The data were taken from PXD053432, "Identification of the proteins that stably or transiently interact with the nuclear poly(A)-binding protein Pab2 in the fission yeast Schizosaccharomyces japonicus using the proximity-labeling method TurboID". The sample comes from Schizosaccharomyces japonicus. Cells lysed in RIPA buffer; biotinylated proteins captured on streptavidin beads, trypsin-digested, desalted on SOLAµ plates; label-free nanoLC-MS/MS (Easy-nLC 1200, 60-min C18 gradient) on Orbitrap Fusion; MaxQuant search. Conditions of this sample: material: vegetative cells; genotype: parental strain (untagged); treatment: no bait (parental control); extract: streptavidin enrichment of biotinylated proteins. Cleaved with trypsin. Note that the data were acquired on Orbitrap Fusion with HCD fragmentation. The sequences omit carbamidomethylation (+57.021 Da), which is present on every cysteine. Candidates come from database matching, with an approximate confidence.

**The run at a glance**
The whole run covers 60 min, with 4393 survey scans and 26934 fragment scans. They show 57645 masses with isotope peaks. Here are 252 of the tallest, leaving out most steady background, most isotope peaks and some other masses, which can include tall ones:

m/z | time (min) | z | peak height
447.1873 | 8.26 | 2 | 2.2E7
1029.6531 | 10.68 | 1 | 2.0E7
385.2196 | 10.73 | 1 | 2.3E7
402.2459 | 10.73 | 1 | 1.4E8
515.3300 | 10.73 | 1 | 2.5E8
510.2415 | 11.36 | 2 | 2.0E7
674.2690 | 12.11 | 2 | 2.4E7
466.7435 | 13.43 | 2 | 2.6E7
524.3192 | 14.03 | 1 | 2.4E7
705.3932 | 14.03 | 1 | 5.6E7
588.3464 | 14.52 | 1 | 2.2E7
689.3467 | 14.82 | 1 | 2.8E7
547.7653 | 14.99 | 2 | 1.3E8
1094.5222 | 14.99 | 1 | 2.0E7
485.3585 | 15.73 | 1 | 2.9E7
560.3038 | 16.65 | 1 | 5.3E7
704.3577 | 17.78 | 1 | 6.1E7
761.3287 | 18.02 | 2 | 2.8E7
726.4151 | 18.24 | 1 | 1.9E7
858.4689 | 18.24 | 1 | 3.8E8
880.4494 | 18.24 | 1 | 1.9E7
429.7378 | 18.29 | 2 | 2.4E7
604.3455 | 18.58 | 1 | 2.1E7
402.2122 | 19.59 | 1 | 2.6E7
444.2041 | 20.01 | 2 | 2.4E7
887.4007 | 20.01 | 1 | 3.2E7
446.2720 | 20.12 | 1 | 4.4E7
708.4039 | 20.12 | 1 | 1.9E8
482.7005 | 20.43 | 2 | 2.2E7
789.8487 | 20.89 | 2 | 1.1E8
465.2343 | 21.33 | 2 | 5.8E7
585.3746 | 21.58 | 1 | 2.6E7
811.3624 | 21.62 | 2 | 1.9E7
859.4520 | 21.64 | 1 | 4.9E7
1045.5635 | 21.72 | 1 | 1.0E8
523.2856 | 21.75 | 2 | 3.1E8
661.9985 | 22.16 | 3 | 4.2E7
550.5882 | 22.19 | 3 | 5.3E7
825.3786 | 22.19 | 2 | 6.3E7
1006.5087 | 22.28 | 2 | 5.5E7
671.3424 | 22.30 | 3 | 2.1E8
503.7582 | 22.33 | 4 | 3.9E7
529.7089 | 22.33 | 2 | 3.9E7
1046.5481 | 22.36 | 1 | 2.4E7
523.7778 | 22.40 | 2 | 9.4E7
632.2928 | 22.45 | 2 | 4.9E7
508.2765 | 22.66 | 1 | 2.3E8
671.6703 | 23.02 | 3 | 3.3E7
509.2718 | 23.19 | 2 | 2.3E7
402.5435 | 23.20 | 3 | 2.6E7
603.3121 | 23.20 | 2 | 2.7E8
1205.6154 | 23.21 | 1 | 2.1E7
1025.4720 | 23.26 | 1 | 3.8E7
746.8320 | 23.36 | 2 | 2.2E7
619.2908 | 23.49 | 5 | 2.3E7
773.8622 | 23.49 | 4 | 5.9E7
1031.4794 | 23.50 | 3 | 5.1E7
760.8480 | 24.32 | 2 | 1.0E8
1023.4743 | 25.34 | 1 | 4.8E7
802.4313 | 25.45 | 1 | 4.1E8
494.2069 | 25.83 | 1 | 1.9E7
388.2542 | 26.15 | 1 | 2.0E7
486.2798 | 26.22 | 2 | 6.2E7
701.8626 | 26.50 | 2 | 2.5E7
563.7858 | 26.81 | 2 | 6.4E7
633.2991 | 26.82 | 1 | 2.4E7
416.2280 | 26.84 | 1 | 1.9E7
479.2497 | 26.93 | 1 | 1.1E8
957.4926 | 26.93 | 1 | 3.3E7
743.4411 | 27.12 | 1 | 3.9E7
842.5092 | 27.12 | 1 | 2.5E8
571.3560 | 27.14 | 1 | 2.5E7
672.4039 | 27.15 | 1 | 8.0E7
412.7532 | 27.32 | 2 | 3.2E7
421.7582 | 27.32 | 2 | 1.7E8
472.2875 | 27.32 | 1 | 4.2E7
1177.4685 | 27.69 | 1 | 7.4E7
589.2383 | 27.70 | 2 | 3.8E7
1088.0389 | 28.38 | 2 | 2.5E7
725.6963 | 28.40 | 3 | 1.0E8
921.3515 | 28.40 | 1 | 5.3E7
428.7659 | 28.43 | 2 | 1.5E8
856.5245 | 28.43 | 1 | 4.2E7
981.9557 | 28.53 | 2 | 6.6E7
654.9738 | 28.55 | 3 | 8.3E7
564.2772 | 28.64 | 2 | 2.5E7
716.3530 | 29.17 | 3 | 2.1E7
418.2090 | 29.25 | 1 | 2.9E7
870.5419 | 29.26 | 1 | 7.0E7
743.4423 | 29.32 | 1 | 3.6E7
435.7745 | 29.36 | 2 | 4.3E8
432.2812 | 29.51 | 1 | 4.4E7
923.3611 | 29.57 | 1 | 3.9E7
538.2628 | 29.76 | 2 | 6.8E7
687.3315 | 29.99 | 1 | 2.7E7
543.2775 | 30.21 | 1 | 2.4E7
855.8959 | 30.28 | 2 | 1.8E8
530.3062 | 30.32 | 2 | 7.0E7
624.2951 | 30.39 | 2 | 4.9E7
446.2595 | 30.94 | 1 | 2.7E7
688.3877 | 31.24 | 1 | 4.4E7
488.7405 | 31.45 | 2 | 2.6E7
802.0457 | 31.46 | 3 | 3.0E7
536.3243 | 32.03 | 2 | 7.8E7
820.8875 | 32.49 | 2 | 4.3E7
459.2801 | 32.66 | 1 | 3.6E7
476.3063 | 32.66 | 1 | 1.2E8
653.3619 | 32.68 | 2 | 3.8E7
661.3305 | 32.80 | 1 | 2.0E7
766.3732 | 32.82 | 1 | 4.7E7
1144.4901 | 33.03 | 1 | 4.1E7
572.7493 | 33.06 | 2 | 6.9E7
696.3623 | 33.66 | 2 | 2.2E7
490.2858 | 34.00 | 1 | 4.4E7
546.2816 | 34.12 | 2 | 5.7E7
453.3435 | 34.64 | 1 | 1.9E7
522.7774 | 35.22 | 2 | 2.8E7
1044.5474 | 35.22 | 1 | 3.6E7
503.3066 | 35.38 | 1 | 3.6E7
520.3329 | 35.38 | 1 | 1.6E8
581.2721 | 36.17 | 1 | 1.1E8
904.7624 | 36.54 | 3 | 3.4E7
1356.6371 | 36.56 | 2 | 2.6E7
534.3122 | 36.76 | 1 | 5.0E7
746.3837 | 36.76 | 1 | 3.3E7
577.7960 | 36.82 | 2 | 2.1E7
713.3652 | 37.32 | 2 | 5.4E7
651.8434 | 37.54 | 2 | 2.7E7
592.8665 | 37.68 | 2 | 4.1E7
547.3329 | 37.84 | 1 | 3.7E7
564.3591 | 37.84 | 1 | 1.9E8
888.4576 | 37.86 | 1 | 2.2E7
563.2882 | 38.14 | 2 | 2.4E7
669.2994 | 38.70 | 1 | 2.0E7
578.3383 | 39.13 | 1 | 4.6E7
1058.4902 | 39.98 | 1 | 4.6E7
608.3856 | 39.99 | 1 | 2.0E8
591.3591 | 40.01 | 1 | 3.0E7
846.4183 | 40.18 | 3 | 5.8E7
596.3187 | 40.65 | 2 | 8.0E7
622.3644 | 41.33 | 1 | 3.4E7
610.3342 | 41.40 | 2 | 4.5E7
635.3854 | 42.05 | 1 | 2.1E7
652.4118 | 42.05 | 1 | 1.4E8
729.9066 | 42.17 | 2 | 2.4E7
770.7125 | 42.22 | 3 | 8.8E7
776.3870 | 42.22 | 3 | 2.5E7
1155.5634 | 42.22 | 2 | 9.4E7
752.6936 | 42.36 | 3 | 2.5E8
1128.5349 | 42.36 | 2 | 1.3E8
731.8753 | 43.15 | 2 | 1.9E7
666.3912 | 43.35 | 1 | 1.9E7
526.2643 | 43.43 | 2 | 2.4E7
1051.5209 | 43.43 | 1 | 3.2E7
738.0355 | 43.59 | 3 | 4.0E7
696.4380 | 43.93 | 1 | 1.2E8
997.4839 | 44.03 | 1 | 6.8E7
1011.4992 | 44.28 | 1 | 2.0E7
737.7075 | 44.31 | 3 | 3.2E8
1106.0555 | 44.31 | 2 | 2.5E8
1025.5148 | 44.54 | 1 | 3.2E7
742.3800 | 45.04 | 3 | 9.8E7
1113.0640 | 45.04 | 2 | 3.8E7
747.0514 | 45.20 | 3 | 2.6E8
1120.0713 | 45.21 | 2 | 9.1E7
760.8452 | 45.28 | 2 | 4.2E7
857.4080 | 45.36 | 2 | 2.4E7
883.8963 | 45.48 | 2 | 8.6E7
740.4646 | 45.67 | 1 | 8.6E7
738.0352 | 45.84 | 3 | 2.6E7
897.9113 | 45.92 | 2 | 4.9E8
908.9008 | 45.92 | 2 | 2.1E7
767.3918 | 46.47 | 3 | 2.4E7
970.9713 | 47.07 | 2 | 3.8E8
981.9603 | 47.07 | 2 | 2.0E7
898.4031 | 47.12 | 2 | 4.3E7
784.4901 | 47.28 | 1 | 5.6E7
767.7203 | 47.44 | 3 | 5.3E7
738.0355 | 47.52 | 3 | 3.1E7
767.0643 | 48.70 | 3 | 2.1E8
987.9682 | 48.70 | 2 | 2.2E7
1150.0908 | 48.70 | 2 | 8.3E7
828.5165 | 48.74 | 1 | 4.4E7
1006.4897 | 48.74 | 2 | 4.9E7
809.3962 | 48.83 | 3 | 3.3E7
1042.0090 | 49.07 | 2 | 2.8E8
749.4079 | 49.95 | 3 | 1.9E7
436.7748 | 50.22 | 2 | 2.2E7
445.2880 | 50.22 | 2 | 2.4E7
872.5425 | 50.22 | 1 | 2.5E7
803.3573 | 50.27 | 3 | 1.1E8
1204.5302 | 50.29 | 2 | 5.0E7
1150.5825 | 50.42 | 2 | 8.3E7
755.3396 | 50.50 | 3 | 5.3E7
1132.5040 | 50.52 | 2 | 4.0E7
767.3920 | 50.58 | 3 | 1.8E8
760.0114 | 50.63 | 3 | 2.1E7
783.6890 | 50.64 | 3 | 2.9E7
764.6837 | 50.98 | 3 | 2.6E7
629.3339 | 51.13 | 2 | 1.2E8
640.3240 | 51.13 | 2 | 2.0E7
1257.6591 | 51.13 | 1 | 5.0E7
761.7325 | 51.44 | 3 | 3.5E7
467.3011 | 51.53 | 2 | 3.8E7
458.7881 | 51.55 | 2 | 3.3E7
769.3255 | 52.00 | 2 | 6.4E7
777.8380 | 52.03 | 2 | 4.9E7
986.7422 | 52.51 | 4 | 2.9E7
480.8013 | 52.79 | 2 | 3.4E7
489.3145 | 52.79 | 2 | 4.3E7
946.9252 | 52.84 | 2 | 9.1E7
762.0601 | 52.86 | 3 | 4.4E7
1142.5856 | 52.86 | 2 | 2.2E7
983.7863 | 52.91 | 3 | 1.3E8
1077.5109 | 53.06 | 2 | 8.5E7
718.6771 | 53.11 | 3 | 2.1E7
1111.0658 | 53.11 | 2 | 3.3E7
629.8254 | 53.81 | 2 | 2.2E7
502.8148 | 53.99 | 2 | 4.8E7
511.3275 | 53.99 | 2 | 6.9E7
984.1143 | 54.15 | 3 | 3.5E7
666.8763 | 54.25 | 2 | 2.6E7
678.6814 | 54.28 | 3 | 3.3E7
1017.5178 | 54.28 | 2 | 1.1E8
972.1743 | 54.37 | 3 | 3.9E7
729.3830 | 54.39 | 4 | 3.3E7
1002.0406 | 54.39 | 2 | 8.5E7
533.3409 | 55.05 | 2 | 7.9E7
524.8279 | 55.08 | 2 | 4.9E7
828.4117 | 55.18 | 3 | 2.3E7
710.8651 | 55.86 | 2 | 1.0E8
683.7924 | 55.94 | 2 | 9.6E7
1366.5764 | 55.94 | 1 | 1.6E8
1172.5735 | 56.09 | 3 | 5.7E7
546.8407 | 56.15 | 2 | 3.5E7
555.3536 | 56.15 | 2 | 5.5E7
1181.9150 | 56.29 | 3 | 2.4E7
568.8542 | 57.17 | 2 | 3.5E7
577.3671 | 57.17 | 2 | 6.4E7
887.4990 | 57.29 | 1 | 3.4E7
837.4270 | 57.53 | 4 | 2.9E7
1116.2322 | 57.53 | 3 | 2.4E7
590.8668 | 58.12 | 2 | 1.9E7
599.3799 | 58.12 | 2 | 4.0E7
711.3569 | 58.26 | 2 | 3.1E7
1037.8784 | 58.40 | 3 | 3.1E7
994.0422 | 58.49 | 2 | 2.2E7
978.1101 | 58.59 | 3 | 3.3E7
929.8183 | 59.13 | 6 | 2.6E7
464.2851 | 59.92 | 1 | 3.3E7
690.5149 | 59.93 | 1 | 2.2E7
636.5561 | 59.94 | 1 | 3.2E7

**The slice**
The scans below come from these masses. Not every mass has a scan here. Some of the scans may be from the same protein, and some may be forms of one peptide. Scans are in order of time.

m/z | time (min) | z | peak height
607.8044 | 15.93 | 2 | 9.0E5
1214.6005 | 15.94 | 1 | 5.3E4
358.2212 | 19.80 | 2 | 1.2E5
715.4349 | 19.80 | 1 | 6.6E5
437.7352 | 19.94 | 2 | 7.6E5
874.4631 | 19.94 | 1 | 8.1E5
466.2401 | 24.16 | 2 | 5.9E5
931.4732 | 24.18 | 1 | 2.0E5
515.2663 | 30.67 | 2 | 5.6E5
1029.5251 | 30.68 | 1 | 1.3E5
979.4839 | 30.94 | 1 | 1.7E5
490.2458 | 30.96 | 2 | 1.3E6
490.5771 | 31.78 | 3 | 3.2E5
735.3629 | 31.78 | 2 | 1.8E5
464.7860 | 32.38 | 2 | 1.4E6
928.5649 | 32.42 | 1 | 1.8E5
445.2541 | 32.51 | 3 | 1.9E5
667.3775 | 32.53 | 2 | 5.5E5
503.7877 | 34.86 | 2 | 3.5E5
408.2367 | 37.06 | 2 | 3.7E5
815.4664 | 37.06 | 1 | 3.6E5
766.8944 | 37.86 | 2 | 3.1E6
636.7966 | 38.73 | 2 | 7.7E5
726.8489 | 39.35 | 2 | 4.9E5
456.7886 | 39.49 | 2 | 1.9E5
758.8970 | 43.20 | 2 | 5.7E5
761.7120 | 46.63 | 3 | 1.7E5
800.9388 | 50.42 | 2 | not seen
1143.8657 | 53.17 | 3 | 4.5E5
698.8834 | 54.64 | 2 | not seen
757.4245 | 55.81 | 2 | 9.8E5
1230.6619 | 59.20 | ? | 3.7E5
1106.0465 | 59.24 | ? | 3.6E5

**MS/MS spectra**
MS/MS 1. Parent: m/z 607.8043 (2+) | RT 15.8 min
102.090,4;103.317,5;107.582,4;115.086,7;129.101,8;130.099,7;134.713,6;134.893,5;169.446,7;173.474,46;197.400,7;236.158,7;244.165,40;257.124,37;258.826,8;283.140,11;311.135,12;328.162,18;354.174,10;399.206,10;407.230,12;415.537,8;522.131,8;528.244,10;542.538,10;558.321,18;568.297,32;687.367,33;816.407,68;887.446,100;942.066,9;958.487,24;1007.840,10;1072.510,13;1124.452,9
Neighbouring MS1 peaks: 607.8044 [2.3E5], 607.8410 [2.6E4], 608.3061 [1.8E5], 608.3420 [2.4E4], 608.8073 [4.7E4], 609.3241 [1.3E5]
Suggested sequence: AANAAEESQVPK
Assignment confidence: very strong
Protein: GTP cyclohydrolase II (urg1, B6K7J7)
Annotated peaks: y8 = 887.446, y7 = 816.407, y2 = 244.165, b3 = 257.124, y6 = 687.367, y9 = 958.487, y5 = 558.321, b4 = 328.162, b4-NH3 = 311.135, b6 = 528.244, y1-H2O = 129.101, a2 = 115.086

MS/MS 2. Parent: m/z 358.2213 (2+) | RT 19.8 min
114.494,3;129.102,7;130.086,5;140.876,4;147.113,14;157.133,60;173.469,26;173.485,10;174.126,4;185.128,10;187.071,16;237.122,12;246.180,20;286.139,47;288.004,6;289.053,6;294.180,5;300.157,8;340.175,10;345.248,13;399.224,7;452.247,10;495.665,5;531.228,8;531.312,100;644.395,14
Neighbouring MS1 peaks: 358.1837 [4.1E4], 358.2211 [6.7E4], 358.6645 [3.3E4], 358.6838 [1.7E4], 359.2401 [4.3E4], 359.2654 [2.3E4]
Suggested sequence: ALGEVVK
Assignment confidence: strong
Protein: GTP cyclohydrolase II (urg1, B6K7J7)
Annotated peaks: y5 = 531.312, a2 = 157.133, int GEV = 286.139, y2 = 246.180, int GE = 187.071, y6 = 644.395, y1 = 147.113, y3 = 345.248, b2 = 185.128, b5-H2O = 452.247, y1-H2O = 129.102, int LGEV = 399.224, y1-NH3 = 130.086

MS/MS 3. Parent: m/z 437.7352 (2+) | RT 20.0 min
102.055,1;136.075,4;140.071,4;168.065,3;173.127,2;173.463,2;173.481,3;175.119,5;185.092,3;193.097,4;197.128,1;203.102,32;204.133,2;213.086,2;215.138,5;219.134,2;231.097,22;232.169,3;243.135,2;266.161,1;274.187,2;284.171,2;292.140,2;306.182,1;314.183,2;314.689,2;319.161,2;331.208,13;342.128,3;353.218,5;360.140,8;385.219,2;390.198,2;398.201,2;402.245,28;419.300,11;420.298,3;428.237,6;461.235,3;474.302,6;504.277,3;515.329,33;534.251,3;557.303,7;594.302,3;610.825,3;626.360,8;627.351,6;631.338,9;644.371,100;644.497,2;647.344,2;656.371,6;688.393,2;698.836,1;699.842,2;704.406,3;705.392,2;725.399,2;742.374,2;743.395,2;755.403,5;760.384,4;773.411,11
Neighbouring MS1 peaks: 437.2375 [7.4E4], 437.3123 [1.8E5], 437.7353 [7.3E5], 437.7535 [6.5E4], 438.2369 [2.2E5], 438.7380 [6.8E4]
Suggested sequence: TEELAGVR
Assignment confidence: very strong
Protein: GTP cyclohydrolase II (urg1, B6K7J7)
Annotated peaks: y6 = 644.371, y5 = 515.329, a2 = 203.102, y4 = 402.245, b2 = 231.097, y3 = 331.208, y7 = 773.411, b3 = 360.140, y6-H2O = 626.360, y6-NH3 = 627.351, y1 = 175.119, int EL-CO = 215.138, y7-H2O = 755.403, b3-H2O = 342.128, y4-NH3 = 385.219, y2 = 274.187, y3-NH3 = 314.183, b2-H2O = 213.086, int EL = 243.135, Imm-E = 102.055

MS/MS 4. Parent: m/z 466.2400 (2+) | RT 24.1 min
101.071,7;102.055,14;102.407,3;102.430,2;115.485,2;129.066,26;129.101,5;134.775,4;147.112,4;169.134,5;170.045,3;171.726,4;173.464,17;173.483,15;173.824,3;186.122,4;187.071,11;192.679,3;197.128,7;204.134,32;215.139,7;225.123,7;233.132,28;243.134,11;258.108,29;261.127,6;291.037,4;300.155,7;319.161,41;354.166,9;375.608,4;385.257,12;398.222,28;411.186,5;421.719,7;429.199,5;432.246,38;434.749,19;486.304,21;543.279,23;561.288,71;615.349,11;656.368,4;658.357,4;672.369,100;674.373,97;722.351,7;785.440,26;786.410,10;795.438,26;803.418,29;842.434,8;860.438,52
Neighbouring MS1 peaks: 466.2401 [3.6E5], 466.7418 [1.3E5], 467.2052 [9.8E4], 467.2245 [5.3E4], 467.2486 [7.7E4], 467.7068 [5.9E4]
Suggested sequence: AGELEIDGK
Assignment confidence: very strong
Protein: GTP cyclohydrolase II (urg1, B6K7J7)
Annotated peaks: y6 = 674.373, y5 = 561.288, y8 = 860.438, y3 = 319.161, y4 = 432.246, y2 = 204.134, b3 = 258.108, y7 = 803.418, b2 = 129.066, y5-H2O = 543.279, Imm-E = 102.055, int GE = 187.071, int EL = 243.134, y8-H2O = 842.434, a2 = 101.071, int EL-H2O = 225.123, int EL-CO = 215.139, int GEL = 300.155, y8-H2O++ = 421.719, int GELE = 429.199, y1-H2O = 129.101, y1 = 147.112, y6-H2O = 656.368, y2-H2O = 186.122

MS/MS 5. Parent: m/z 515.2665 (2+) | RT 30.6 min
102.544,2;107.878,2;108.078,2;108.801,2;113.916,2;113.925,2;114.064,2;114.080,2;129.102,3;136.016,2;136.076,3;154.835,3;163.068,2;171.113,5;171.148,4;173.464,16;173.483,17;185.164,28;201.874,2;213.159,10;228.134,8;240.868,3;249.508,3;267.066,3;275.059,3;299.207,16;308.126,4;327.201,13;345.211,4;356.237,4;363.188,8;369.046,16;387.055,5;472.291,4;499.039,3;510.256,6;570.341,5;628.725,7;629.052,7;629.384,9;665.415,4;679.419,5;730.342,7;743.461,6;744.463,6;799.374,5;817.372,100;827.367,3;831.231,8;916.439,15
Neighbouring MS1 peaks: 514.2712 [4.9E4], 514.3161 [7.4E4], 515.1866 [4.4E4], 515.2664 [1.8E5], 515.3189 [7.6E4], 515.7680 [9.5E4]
Suggested sequence: IVSGYFSEK
Assignment confidence: very strong
Protein: GTP cyclohydrolase II (urg1, B6K7J7)
Annotated peaks: y7 = 817.372, a2 = 185.164, y8 = 916.439, b2 = 213.159, y3 = 363.188, y6 = 730.342, y4 = 510.256, int SGY = 308.126, y1-H2O = 129.102, Imm-Y = 136.076

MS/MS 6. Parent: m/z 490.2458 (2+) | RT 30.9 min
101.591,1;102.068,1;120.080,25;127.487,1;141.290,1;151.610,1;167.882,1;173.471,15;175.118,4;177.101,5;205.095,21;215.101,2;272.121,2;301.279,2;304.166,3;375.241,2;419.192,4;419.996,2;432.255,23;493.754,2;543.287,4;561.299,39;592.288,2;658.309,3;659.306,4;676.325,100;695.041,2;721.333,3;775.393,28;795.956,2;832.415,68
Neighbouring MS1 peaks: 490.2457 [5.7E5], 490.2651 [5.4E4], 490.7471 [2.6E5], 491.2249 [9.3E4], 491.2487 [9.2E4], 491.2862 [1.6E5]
Suggested sequence: FGVDEGSLR
Assignment confidence: very strong
Protein: GTP cyclohydrolase II (urg1, B6K7J7)
Annotated peaks: y6 = 676.325, y8 = 832.415, y5 = 561.299, y7 = 775.393, Imm-F = 120.080, y4 = 432.255, b2 = 205.095, a2 = 177.101, b4 = 419.192, y5-H2O = 543.287, y1 = 175.118, b3 = 304.166, y6-H2O = 658.309, int GVD = 272.121, int VD = 215.101

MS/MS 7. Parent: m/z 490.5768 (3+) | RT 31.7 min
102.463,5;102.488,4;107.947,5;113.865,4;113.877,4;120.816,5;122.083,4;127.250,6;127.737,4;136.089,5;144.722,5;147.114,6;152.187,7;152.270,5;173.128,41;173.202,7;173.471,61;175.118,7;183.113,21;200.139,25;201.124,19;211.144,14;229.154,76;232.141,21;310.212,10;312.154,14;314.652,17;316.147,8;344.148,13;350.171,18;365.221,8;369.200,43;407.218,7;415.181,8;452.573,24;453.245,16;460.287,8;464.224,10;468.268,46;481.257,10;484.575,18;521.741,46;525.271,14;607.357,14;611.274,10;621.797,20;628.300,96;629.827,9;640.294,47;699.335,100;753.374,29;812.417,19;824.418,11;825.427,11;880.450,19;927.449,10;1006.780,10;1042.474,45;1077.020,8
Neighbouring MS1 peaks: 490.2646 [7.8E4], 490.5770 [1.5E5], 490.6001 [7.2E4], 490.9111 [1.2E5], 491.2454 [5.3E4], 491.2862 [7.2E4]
Suggested sequence: QVTVDDLACVHGR
Assignment confidence: very strong
Protein: GTP cyclohydrolase II (urg1, B6K7J7)
Annotated peaks: y6 = 699.335, y5 = 628.300, b6-H2O = 640.294, y4 = 468.268, y9++ = 521.741, y9 = 1042.474, y3 = 369.200, int VT-CO = 173.128, b7-H2O = 753.374, a2 = 200.139, int VT-H2O = 183.113, y2 = 232.141, y11++ = 621.797, y7 = 812.417, int VT = 201.124, y6++ = 350.171, p-H2O+++ = 484.575, y5++ = 314.652, b3-NH3 = 312.154, b5-H2O = 525.271, int DDL = 344.148, b8-H2O isotope = 825.427, b8-H2O = 824.418, y8 = 927.449, y5-NH3 = 611.274, y8++ = 464.224, int DDLA = 415.181, y1 = 175.118

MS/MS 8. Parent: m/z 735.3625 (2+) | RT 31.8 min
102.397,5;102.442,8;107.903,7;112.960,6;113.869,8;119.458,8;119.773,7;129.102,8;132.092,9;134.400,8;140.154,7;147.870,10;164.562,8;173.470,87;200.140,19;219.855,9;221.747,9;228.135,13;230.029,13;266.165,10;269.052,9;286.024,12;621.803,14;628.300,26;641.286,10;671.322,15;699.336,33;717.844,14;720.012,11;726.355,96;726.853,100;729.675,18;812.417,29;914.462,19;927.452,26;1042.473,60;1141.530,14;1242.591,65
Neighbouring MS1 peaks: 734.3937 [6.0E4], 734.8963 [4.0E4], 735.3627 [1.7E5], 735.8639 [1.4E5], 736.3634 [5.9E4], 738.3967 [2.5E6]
Same neutral mass as scan 7, at another charge and at about the same time. The peaks in common include scan 7's y5, y6, y7, y8, y9 and y11++.
Suggested sequence: QVTVDDLACVHGR
Assignment confidence: very strong
Protein: GTP cyclohydrolase II (urg1, B6K7J7)
Annotated peaks: p-NH3++ = 726.853, p-H2O++ = 726.355, y11 = 1242.591, y9 = 1042.473, y6 = 699.336, y7 = 812.417, y5 = 628.300, y8 = 927.452, a2 = 200.140, y12++ = 671.322, y10 = 1141.530, y11++ = 621.803, b2 = 228.135, b6-NH3 = 641.286

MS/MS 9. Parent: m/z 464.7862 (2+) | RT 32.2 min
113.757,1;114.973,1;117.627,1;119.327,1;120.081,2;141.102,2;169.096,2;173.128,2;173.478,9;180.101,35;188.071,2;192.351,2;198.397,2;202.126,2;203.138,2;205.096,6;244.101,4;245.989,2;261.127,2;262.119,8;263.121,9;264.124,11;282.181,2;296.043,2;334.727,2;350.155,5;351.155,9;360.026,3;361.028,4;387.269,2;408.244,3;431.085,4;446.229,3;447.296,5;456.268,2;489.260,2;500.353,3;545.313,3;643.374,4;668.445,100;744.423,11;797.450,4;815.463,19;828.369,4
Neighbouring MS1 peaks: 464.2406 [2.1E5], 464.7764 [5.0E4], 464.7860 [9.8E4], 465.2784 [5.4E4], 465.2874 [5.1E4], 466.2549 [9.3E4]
Suggested sequence: IM[Oxidation]PAIIVR
Assignment confidence: strong
Protein: 60S ribosomal protein L23 (rpl23a, B6JXG0)
Annotated peaks: y6 = 668.445, y4 = 500.353, y7++ = 408.244, int PAI = 282.181, y6++ = 334.727, p-NH3++ = 456.268, y3 = 387.269, b2 = 261.127

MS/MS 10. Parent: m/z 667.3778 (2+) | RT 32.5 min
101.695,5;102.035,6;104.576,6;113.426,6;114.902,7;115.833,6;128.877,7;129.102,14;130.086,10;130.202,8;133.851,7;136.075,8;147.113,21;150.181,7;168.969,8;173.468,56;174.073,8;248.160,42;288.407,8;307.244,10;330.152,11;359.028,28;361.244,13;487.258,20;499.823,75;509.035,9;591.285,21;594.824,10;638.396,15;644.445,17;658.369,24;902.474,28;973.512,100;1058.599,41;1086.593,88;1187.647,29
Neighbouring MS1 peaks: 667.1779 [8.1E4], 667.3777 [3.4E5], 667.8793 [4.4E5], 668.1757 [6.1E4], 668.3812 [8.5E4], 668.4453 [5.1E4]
Suggested sequence: GYDVRPTIAITK
Assignment confidence: very strong
Protein: GTP cyclohydrolase II (urg1, B6K7J7)
Annotated peaks: b9 = 973.512, b10 = 1086.593, y9++ = 499.823, y2 = 248.160, a10 = 1058.599, b11 = 1187.647, b8 = 902.474, p-H2O++ = 658.369, y1 = 147.113, b5 = 591.285, b9++ = 487.258, y1-H2O = 129.102, y3 = 361.244, y1-NH3 = 130.086, Imm-Y = 136.075

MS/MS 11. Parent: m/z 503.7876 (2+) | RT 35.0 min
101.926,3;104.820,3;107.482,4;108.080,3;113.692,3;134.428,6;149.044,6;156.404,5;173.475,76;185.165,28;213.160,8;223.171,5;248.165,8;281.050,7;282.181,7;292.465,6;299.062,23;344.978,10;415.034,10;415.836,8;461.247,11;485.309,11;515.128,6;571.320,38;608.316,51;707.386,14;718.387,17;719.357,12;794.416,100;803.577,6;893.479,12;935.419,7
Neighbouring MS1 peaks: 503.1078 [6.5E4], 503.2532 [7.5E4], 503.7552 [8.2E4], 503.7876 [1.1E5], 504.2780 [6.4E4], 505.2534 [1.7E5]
Suggested sequence: IVSVFGTGAR
Assignment confidence: very strong
Protein: 60S ribosomal protein L23 (rpl23a, B6JXG0)
Annotated peaks: y8 = 794.416, y6 = 608.316, a2 = 185.165, y7 = 707.386, y9 = 893.479, y5 = 461.247, b2 = 213.160, b3-H2O = 282.181

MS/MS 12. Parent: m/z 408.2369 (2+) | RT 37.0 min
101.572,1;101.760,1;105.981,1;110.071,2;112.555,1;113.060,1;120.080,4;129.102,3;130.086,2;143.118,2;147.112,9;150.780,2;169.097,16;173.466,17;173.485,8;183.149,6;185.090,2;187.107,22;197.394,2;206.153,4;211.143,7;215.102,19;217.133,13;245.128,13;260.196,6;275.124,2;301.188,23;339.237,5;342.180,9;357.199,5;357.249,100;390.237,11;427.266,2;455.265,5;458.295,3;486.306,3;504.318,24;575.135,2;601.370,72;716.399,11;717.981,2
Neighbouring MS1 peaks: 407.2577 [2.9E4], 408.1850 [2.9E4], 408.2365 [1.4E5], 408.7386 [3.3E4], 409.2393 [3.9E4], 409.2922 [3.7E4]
Suggested sequence: VDPFPLK
Assignment confidence: very strong
Protein: GTP cyclohydrolase II (urg1, B6K7J7)
Annotated peaks: y3 = 357.249, y5 = 601.370, y4 = 504.318, y5++ = 301.188, a2 = 187.107, b2 = 215.102, int PF-CO = 217.133, int PF = 245.128, y6 = 716.399, int PFP = 342.180, y1 = 147.112, int PL = 211.143, y2 = 260.196, int PL-CO = 183.149, y3-H2O = 339.237, int PFPL = 455.265, Imm-F = 120.080, y1-H2O = 129.102, y4-H2O = 486.306, y1-NH3 = 130.086

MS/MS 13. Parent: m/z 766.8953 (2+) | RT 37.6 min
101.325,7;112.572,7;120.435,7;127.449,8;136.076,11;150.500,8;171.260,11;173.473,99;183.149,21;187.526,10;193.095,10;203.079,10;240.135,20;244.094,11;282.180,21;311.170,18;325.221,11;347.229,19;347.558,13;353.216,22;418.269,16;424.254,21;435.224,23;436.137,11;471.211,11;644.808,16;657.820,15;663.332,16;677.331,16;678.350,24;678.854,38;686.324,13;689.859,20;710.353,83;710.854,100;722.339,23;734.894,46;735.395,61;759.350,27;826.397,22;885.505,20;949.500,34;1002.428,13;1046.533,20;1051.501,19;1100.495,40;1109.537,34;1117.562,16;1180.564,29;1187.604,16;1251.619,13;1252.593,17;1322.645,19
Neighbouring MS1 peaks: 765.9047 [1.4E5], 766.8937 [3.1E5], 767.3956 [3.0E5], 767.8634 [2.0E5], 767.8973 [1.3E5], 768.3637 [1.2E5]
Suggested sequence: LPAAACGDM[Oxidation]VLATVK
Assignment confidence: very strong
Protein: 60S ribosomal protein L23 (rpl23a, B6JXG0)
Annotated peaks: y14++ isotope = 710.854, y14++ = 710.353, p-CH4SO++ isotope = 735.395, p-CH4SO++ = 734.894, y14-CH4SO++ isotope = 678.854, y10 = 1109.537, y9 = 949.500, y11 = 1180.564, y14-CH4SO++ = 678.350, b4 = 353.216, b5 = 424.254, a2 = 183.149, b3 = 282.180, int PAA = 240.135, y9-CH4SO = 885.505, y3 = 347.229, y13 = 1322.645, int PAAA = 311.170, y12-CH4SO = 1187.604, y4 = 418.269, b10 = 1002.428, y12 = 1251.619, a4 = 325.221

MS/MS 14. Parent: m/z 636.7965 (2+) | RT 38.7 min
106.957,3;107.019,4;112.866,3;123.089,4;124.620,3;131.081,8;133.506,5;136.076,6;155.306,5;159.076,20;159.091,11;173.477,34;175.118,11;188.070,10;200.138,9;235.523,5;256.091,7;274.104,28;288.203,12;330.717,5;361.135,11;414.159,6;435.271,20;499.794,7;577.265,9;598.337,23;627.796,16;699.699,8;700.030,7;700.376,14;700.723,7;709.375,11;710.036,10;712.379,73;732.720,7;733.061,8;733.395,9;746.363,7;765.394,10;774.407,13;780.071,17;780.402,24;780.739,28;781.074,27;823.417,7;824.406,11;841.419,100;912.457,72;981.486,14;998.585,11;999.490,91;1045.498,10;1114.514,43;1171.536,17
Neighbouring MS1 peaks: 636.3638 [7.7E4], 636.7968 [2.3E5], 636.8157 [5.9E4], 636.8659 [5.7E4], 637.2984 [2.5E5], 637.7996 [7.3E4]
Suggested sequence: TGDSAENYFLR
Assignment confidence: very strong
Protein: GTP cyclohydrolase II (urg1, B6K7J7)
Annotated peaks: y6 = 841.419, y8 = 999.490, y5 = 712.379, y7 = 912.457, y9 = 1114.514, b3 = 274.104, y4 = 598.337, b2 = 159.076, y3 = 435.271, y10 = 1171.536, p-H2O++ = 627.796, y8-H2O = 981.486, y2 = 288.203, y1 = 175.118, b4 = 361.135, y10-H2O++ = 577.265, a2 = 131.081, b3-H2O = 256.091, y6-H2O = 823.417, b5-H2O = 414.159, Imm-Y = 136.076

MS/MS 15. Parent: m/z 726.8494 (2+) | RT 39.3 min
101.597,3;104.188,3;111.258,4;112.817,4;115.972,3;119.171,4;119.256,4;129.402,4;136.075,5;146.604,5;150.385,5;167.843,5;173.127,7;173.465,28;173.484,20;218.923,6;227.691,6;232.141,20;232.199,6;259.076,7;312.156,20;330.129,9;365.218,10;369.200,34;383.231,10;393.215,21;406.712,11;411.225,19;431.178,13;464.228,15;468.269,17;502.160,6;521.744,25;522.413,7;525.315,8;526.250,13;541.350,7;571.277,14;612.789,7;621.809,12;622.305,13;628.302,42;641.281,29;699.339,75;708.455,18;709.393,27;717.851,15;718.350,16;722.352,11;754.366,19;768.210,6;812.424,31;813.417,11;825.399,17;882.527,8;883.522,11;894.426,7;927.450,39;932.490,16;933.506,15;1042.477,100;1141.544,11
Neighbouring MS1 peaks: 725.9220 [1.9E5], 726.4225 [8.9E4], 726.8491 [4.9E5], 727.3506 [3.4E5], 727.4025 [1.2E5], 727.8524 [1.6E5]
Against scan 7, the neutral mass is about 17.02 Da lighter. The peaks in common include scan 7's y5, y6, y7, y8, y8++, y9, y9++ and y11++.
Suggested sequence: [Gln->pyro-Glu]-QVTVDDLACVHGR
Assignment confidence: very strong
Protein: GTP cyclohydrolase II (urg1, B6K7J7)
Annotated peaks: y9 = 1042.477, y6 = 699.339, y5 = 628.302, y8 = 927.450, y3 = 369.200, y7 = 812.424, b6 = 641.281, y9++ = 521.744, b4-H2O = 393.215, b3 = 312.156, y2 = 232.141, b4 = 411.225, b7 = 754.366, b8 = 825.399, y4 = 468.269, p-H2O++ isotope = 718.350, y8++ = 464.228, p-H2O++ = 717.851, y10++ = 571.277, b5 = 526.250, int TVDD = 431.178, y11++ = 621.809, y10 = 1141.544, y7++ = 406.712, a4 = 383.231, int VDD = 330.129, y11-H2O++ = 612.789

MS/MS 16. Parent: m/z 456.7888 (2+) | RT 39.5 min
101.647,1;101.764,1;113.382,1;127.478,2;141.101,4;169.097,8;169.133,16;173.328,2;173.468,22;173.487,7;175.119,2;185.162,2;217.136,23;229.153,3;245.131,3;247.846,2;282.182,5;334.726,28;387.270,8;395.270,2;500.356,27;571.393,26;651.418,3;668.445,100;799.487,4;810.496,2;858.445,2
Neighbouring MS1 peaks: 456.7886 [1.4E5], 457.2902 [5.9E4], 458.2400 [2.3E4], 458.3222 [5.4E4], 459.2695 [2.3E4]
Compared with scan 9, the neutral mass is about 15.99 Da lighter. The peaks in common include scan 9's y3, y4, y6 and y6++. Moved by the same mass: that scan's b2 to 245.131.
Suggested sequence: IMPAIIVR
Assignment confidence: very strong
Protein: 60S ribosomal protein L23 (rpl23a, B6JXG0)
Annotated peaks: y6 = 668.445, y6++ = 334.726, y4 = 500.356, y5 = 571.393, a2 = 217.136, y3 = 387.270, int PA = 169.097, int PAI = 282.182, int PA-CO = 141.101, y7 = 799.487, y6-NH3 = 651.418, b2 = 245.131, y1 = 175.119

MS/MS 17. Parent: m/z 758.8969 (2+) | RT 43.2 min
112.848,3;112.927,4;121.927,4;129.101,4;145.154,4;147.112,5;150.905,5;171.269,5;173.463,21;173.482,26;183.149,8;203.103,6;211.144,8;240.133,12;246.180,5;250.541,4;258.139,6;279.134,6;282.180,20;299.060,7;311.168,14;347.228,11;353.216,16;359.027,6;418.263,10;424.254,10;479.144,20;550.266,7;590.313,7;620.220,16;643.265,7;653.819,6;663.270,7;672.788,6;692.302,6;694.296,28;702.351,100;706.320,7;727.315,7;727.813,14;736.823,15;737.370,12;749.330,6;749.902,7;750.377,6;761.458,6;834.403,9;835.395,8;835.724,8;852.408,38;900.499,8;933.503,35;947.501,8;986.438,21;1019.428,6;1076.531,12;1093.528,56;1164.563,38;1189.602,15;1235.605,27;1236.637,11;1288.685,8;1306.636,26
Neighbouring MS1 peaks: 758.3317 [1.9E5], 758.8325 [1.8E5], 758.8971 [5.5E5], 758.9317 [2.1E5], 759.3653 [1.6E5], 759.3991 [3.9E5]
Against scan 13, this peptide measures about 16.00 Da lighter. The peaks in common include that scan's b3, b4, b5, y3 and y4. Moved by the same mass: scan 13's b10 to 986.438, y9 to 933.503, y10 to 1093.528, y11 to 1164.563, y12 to 1235.605.
Suggested sequence: LPAAACGDMVLATVK
Assignment confidence: very strong
Protein: 60S ribosomal protein L23 (rpl23a, B6JXG0)
Annotated peaks: y14++ = 702.351, y10 = 1093.528, y11 = 1164.563, y9 = 933.503, y12 = 1235.605, y13 = 1306.636, b10 = 986.438, b3 = 282.180, b4 = 353.216, int PAAA = 311.168, int PAA = 240.133, y3 = 347.228, b5 = 424.254, y4 = 418.263, a2 = 183.149, b2 = 211.144, y7 = 761.458, y13++ = 653.819, p-NH3++ = 750.377, y2 = 246.180, y1 = 147.112, y1-H2O = 129.101

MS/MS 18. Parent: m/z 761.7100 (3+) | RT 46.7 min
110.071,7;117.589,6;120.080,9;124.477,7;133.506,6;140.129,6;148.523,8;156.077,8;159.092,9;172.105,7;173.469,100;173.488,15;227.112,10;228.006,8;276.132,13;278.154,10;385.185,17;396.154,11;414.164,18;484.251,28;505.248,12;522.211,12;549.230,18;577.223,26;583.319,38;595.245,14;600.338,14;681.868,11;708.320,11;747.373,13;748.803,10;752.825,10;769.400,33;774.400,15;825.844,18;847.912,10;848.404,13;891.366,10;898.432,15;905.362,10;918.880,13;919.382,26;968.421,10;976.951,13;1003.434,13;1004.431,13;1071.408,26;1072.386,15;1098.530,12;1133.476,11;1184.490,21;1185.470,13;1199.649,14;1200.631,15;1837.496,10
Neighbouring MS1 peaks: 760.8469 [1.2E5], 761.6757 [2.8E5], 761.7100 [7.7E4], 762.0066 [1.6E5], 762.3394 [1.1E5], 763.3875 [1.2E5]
Suggested sequence: ALFEQM[Oxidation]GGAYPELITRPDMK
Assignment confidence: strong
Protein: GTP cyclohydrolase II (urg1, B6K7J7)
Annotated peaks: y14++ = 774.400, y10 = 1199.649, y10++ = 600.338, y6 = 747.373, y11++ = 681.868, y15++ = 847.912, y2 = 278.154, Imm-F = 120.080

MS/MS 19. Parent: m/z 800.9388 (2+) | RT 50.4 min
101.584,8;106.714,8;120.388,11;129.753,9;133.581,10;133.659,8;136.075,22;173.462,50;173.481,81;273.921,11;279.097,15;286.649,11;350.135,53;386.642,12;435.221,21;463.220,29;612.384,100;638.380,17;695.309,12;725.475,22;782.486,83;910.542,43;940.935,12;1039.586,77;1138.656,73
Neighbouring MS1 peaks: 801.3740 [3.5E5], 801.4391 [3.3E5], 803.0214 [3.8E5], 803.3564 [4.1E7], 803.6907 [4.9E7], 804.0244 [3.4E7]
Suggested sequence: YDAIVEQGIPILNR
Assignment confidence: very strong
Protein: GTP cyclohydrolase II (urg1, B6K7J7)
Annotated peaks: y5 = 612.384, y7 = 782.486, y9 = 1039.586, y10 = 1138.656, b3 = 350.135, y8 = 910.542, b4 = 463.220, y6 = 725.475, Imm-Y = 136.075, a4 = 435.221, b2 = 279.097

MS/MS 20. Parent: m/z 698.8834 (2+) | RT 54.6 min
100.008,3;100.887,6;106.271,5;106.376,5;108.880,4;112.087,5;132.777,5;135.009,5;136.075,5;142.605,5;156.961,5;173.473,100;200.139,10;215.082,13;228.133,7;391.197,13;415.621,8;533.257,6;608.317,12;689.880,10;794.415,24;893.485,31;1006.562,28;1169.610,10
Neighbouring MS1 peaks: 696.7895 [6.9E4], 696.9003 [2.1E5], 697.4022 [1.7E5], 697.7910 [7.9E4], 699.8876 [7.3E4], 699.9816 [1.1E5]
Compared with scan 11, the neutral mass is about 390.19 Da heavier. Shared peaks include that scan's y6, y8 and y9.
Suggested sequence: NLYIVSVFGTGAR
Assignment confidence: strong
Protein: 60S ribosomal protein L23 (rpl23a, B6JXG0)
Annotated peaks: y9 = 893.485, y10 = 1006.562, y8 = 794.415, b3 = 391.197, y6 = 608.317, a2 = 200.139, p-H2O++ = 689.880, b2 = 228.133, Imm-Y = 136.075, Imm-R-NH3 = 112.087

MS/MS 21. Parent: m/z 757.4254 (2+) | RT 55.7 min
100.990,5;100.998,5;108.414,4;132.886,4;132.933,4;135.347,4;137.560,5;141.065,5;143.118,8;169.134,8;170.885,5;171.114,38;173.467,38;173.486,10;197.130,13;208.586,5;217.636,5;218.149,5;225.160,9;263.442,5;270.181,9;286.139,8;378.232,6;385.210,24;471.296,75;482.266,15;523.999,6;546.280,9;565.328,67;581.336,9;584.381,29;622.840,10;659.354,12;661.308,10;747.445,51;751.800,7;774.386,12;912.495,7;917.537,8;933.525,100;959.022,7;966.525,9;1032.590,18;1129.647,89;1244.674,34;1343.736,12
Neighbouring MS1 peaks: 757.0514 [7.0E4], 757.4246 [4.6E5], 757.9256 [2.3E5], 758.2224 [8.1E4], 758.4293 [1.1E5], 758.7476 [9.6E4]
Suggested sequence: VAVDPVWYLPGVAK
Assignment confidence: very strong
Protein: GTP cyclohydrolase II (urg1, B6K7J7)
Annotated peaks: y8 = 933.525, y10 = 1129.647, y5 = 471.296, y10++ = 565.328, y7 = 747.445, b2 = 171.114, y11 = 1244.674, y6 = 584.381, b4 = 385.210, y9 = 1032.590, b5 = 482.266, int PV = 197.130, int PVWYL = 659.354, y12 = 1343.736, y11++ = 622.840, b3 = 270.181, b6 = 581.336, int AVD = 286.139, a2 = 143.118, int PV-CO = 169.134, y2 = 218.149

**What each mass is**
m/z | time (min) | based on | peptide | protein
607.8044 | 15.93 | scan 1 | AANAAEESQVPK | urg1
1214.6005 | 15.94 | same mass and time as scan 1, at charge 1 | AANAAEESQVPK | urg1
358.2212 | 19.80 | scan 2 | ALGEVVK | urg1
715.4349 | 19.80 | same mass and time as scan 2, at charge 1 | ALGEVVK | urg1
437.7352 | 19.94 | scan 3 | TEELAGVR | urg1
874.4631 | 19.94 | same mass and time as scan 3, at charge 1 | TEELAGVR | urg1
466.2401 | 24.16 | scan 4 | AGELEIDGK | urg1
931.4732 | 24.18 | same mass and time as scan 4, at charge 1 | AGELEIDGK | urg1
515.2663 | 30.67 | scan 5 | IVSGYFSEK | urg1
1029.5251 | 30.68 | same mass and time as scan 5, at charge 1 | IVSGYFSEK | urg1
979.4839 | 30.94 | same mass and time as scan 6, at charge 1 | FGVDEGSLR | urg1
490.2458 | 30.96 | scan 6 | FGVDEGSLR | urg1
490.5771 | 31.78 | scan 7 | QVTVDDLACVHGR | urg1
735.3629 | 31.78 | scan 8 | QVTVDDLACVHGR | urg1
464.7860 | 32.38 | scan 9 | IM[Oxidation]PAIIVR | rpl23a
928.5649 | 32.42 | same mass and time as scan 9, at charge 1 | IM[Oxidation]PAIIVR | rpl23a
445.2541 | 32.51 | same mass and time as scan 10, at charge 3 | GYDVRPTIAITK | urg1
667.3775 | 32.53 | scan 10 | GYDVRPTIAITK | urg1
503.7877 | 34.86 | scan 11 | IVSVFGTGAR | rpl23a
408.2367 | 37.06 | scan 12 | VDPFPLK | urg1
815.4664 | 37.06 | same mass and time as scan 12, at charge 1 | VDPFPLK | urg1
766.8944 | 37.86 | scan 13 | LPAAACGDM[Oxidation]VLATVK | rpl23a
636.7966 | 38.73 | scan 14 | TGDSAENYFLR | urg1
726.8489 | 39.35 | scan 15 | [Gln->pyro-Glu]-QVTVDDLACVHGR | urg1
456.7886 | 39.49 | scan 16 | IMPAIIVR | rpl23a
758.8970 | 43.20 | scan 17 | LPAAACGDMVLATVK | rpl23a
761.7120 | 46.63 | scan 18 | ALFEQM[Oxidation]GGAYPELITRPDMK | urg1
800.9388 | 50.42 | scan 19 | YDAIVEQGIPILNR | urg1
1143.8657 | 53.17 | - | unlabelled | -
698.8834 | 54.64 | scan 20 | NLYIVSVFGTGAR | rpl23a
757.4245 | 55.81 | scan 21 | VAVDPVWYLPGVAK | urg1
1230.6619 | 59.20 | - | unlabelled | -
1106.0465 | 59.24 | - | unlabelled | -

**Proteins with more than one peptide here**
- Scans 1, 2, 3, 4, 5, 6, 7, 8, 10, 12, 14, 15, 18, 19 and 21: 13 peptides of GTP cyclohydrolase II (urg1, B6K7J7). These scans cover residues 19-30, 49-55, 152-163, 177-185, 199-212, 214-222, 224-243, 323-329, 339-357, 388-401 and 421-442 of its 445 residues.
- Scans 9, 11, 13, 16, 17 and 20: 4 peptides of 60S ribosomal protein L23 (rpl23a, B6JXG0). These scans cover residues 35-47, 51-65 and 75-82 of its 139 residues.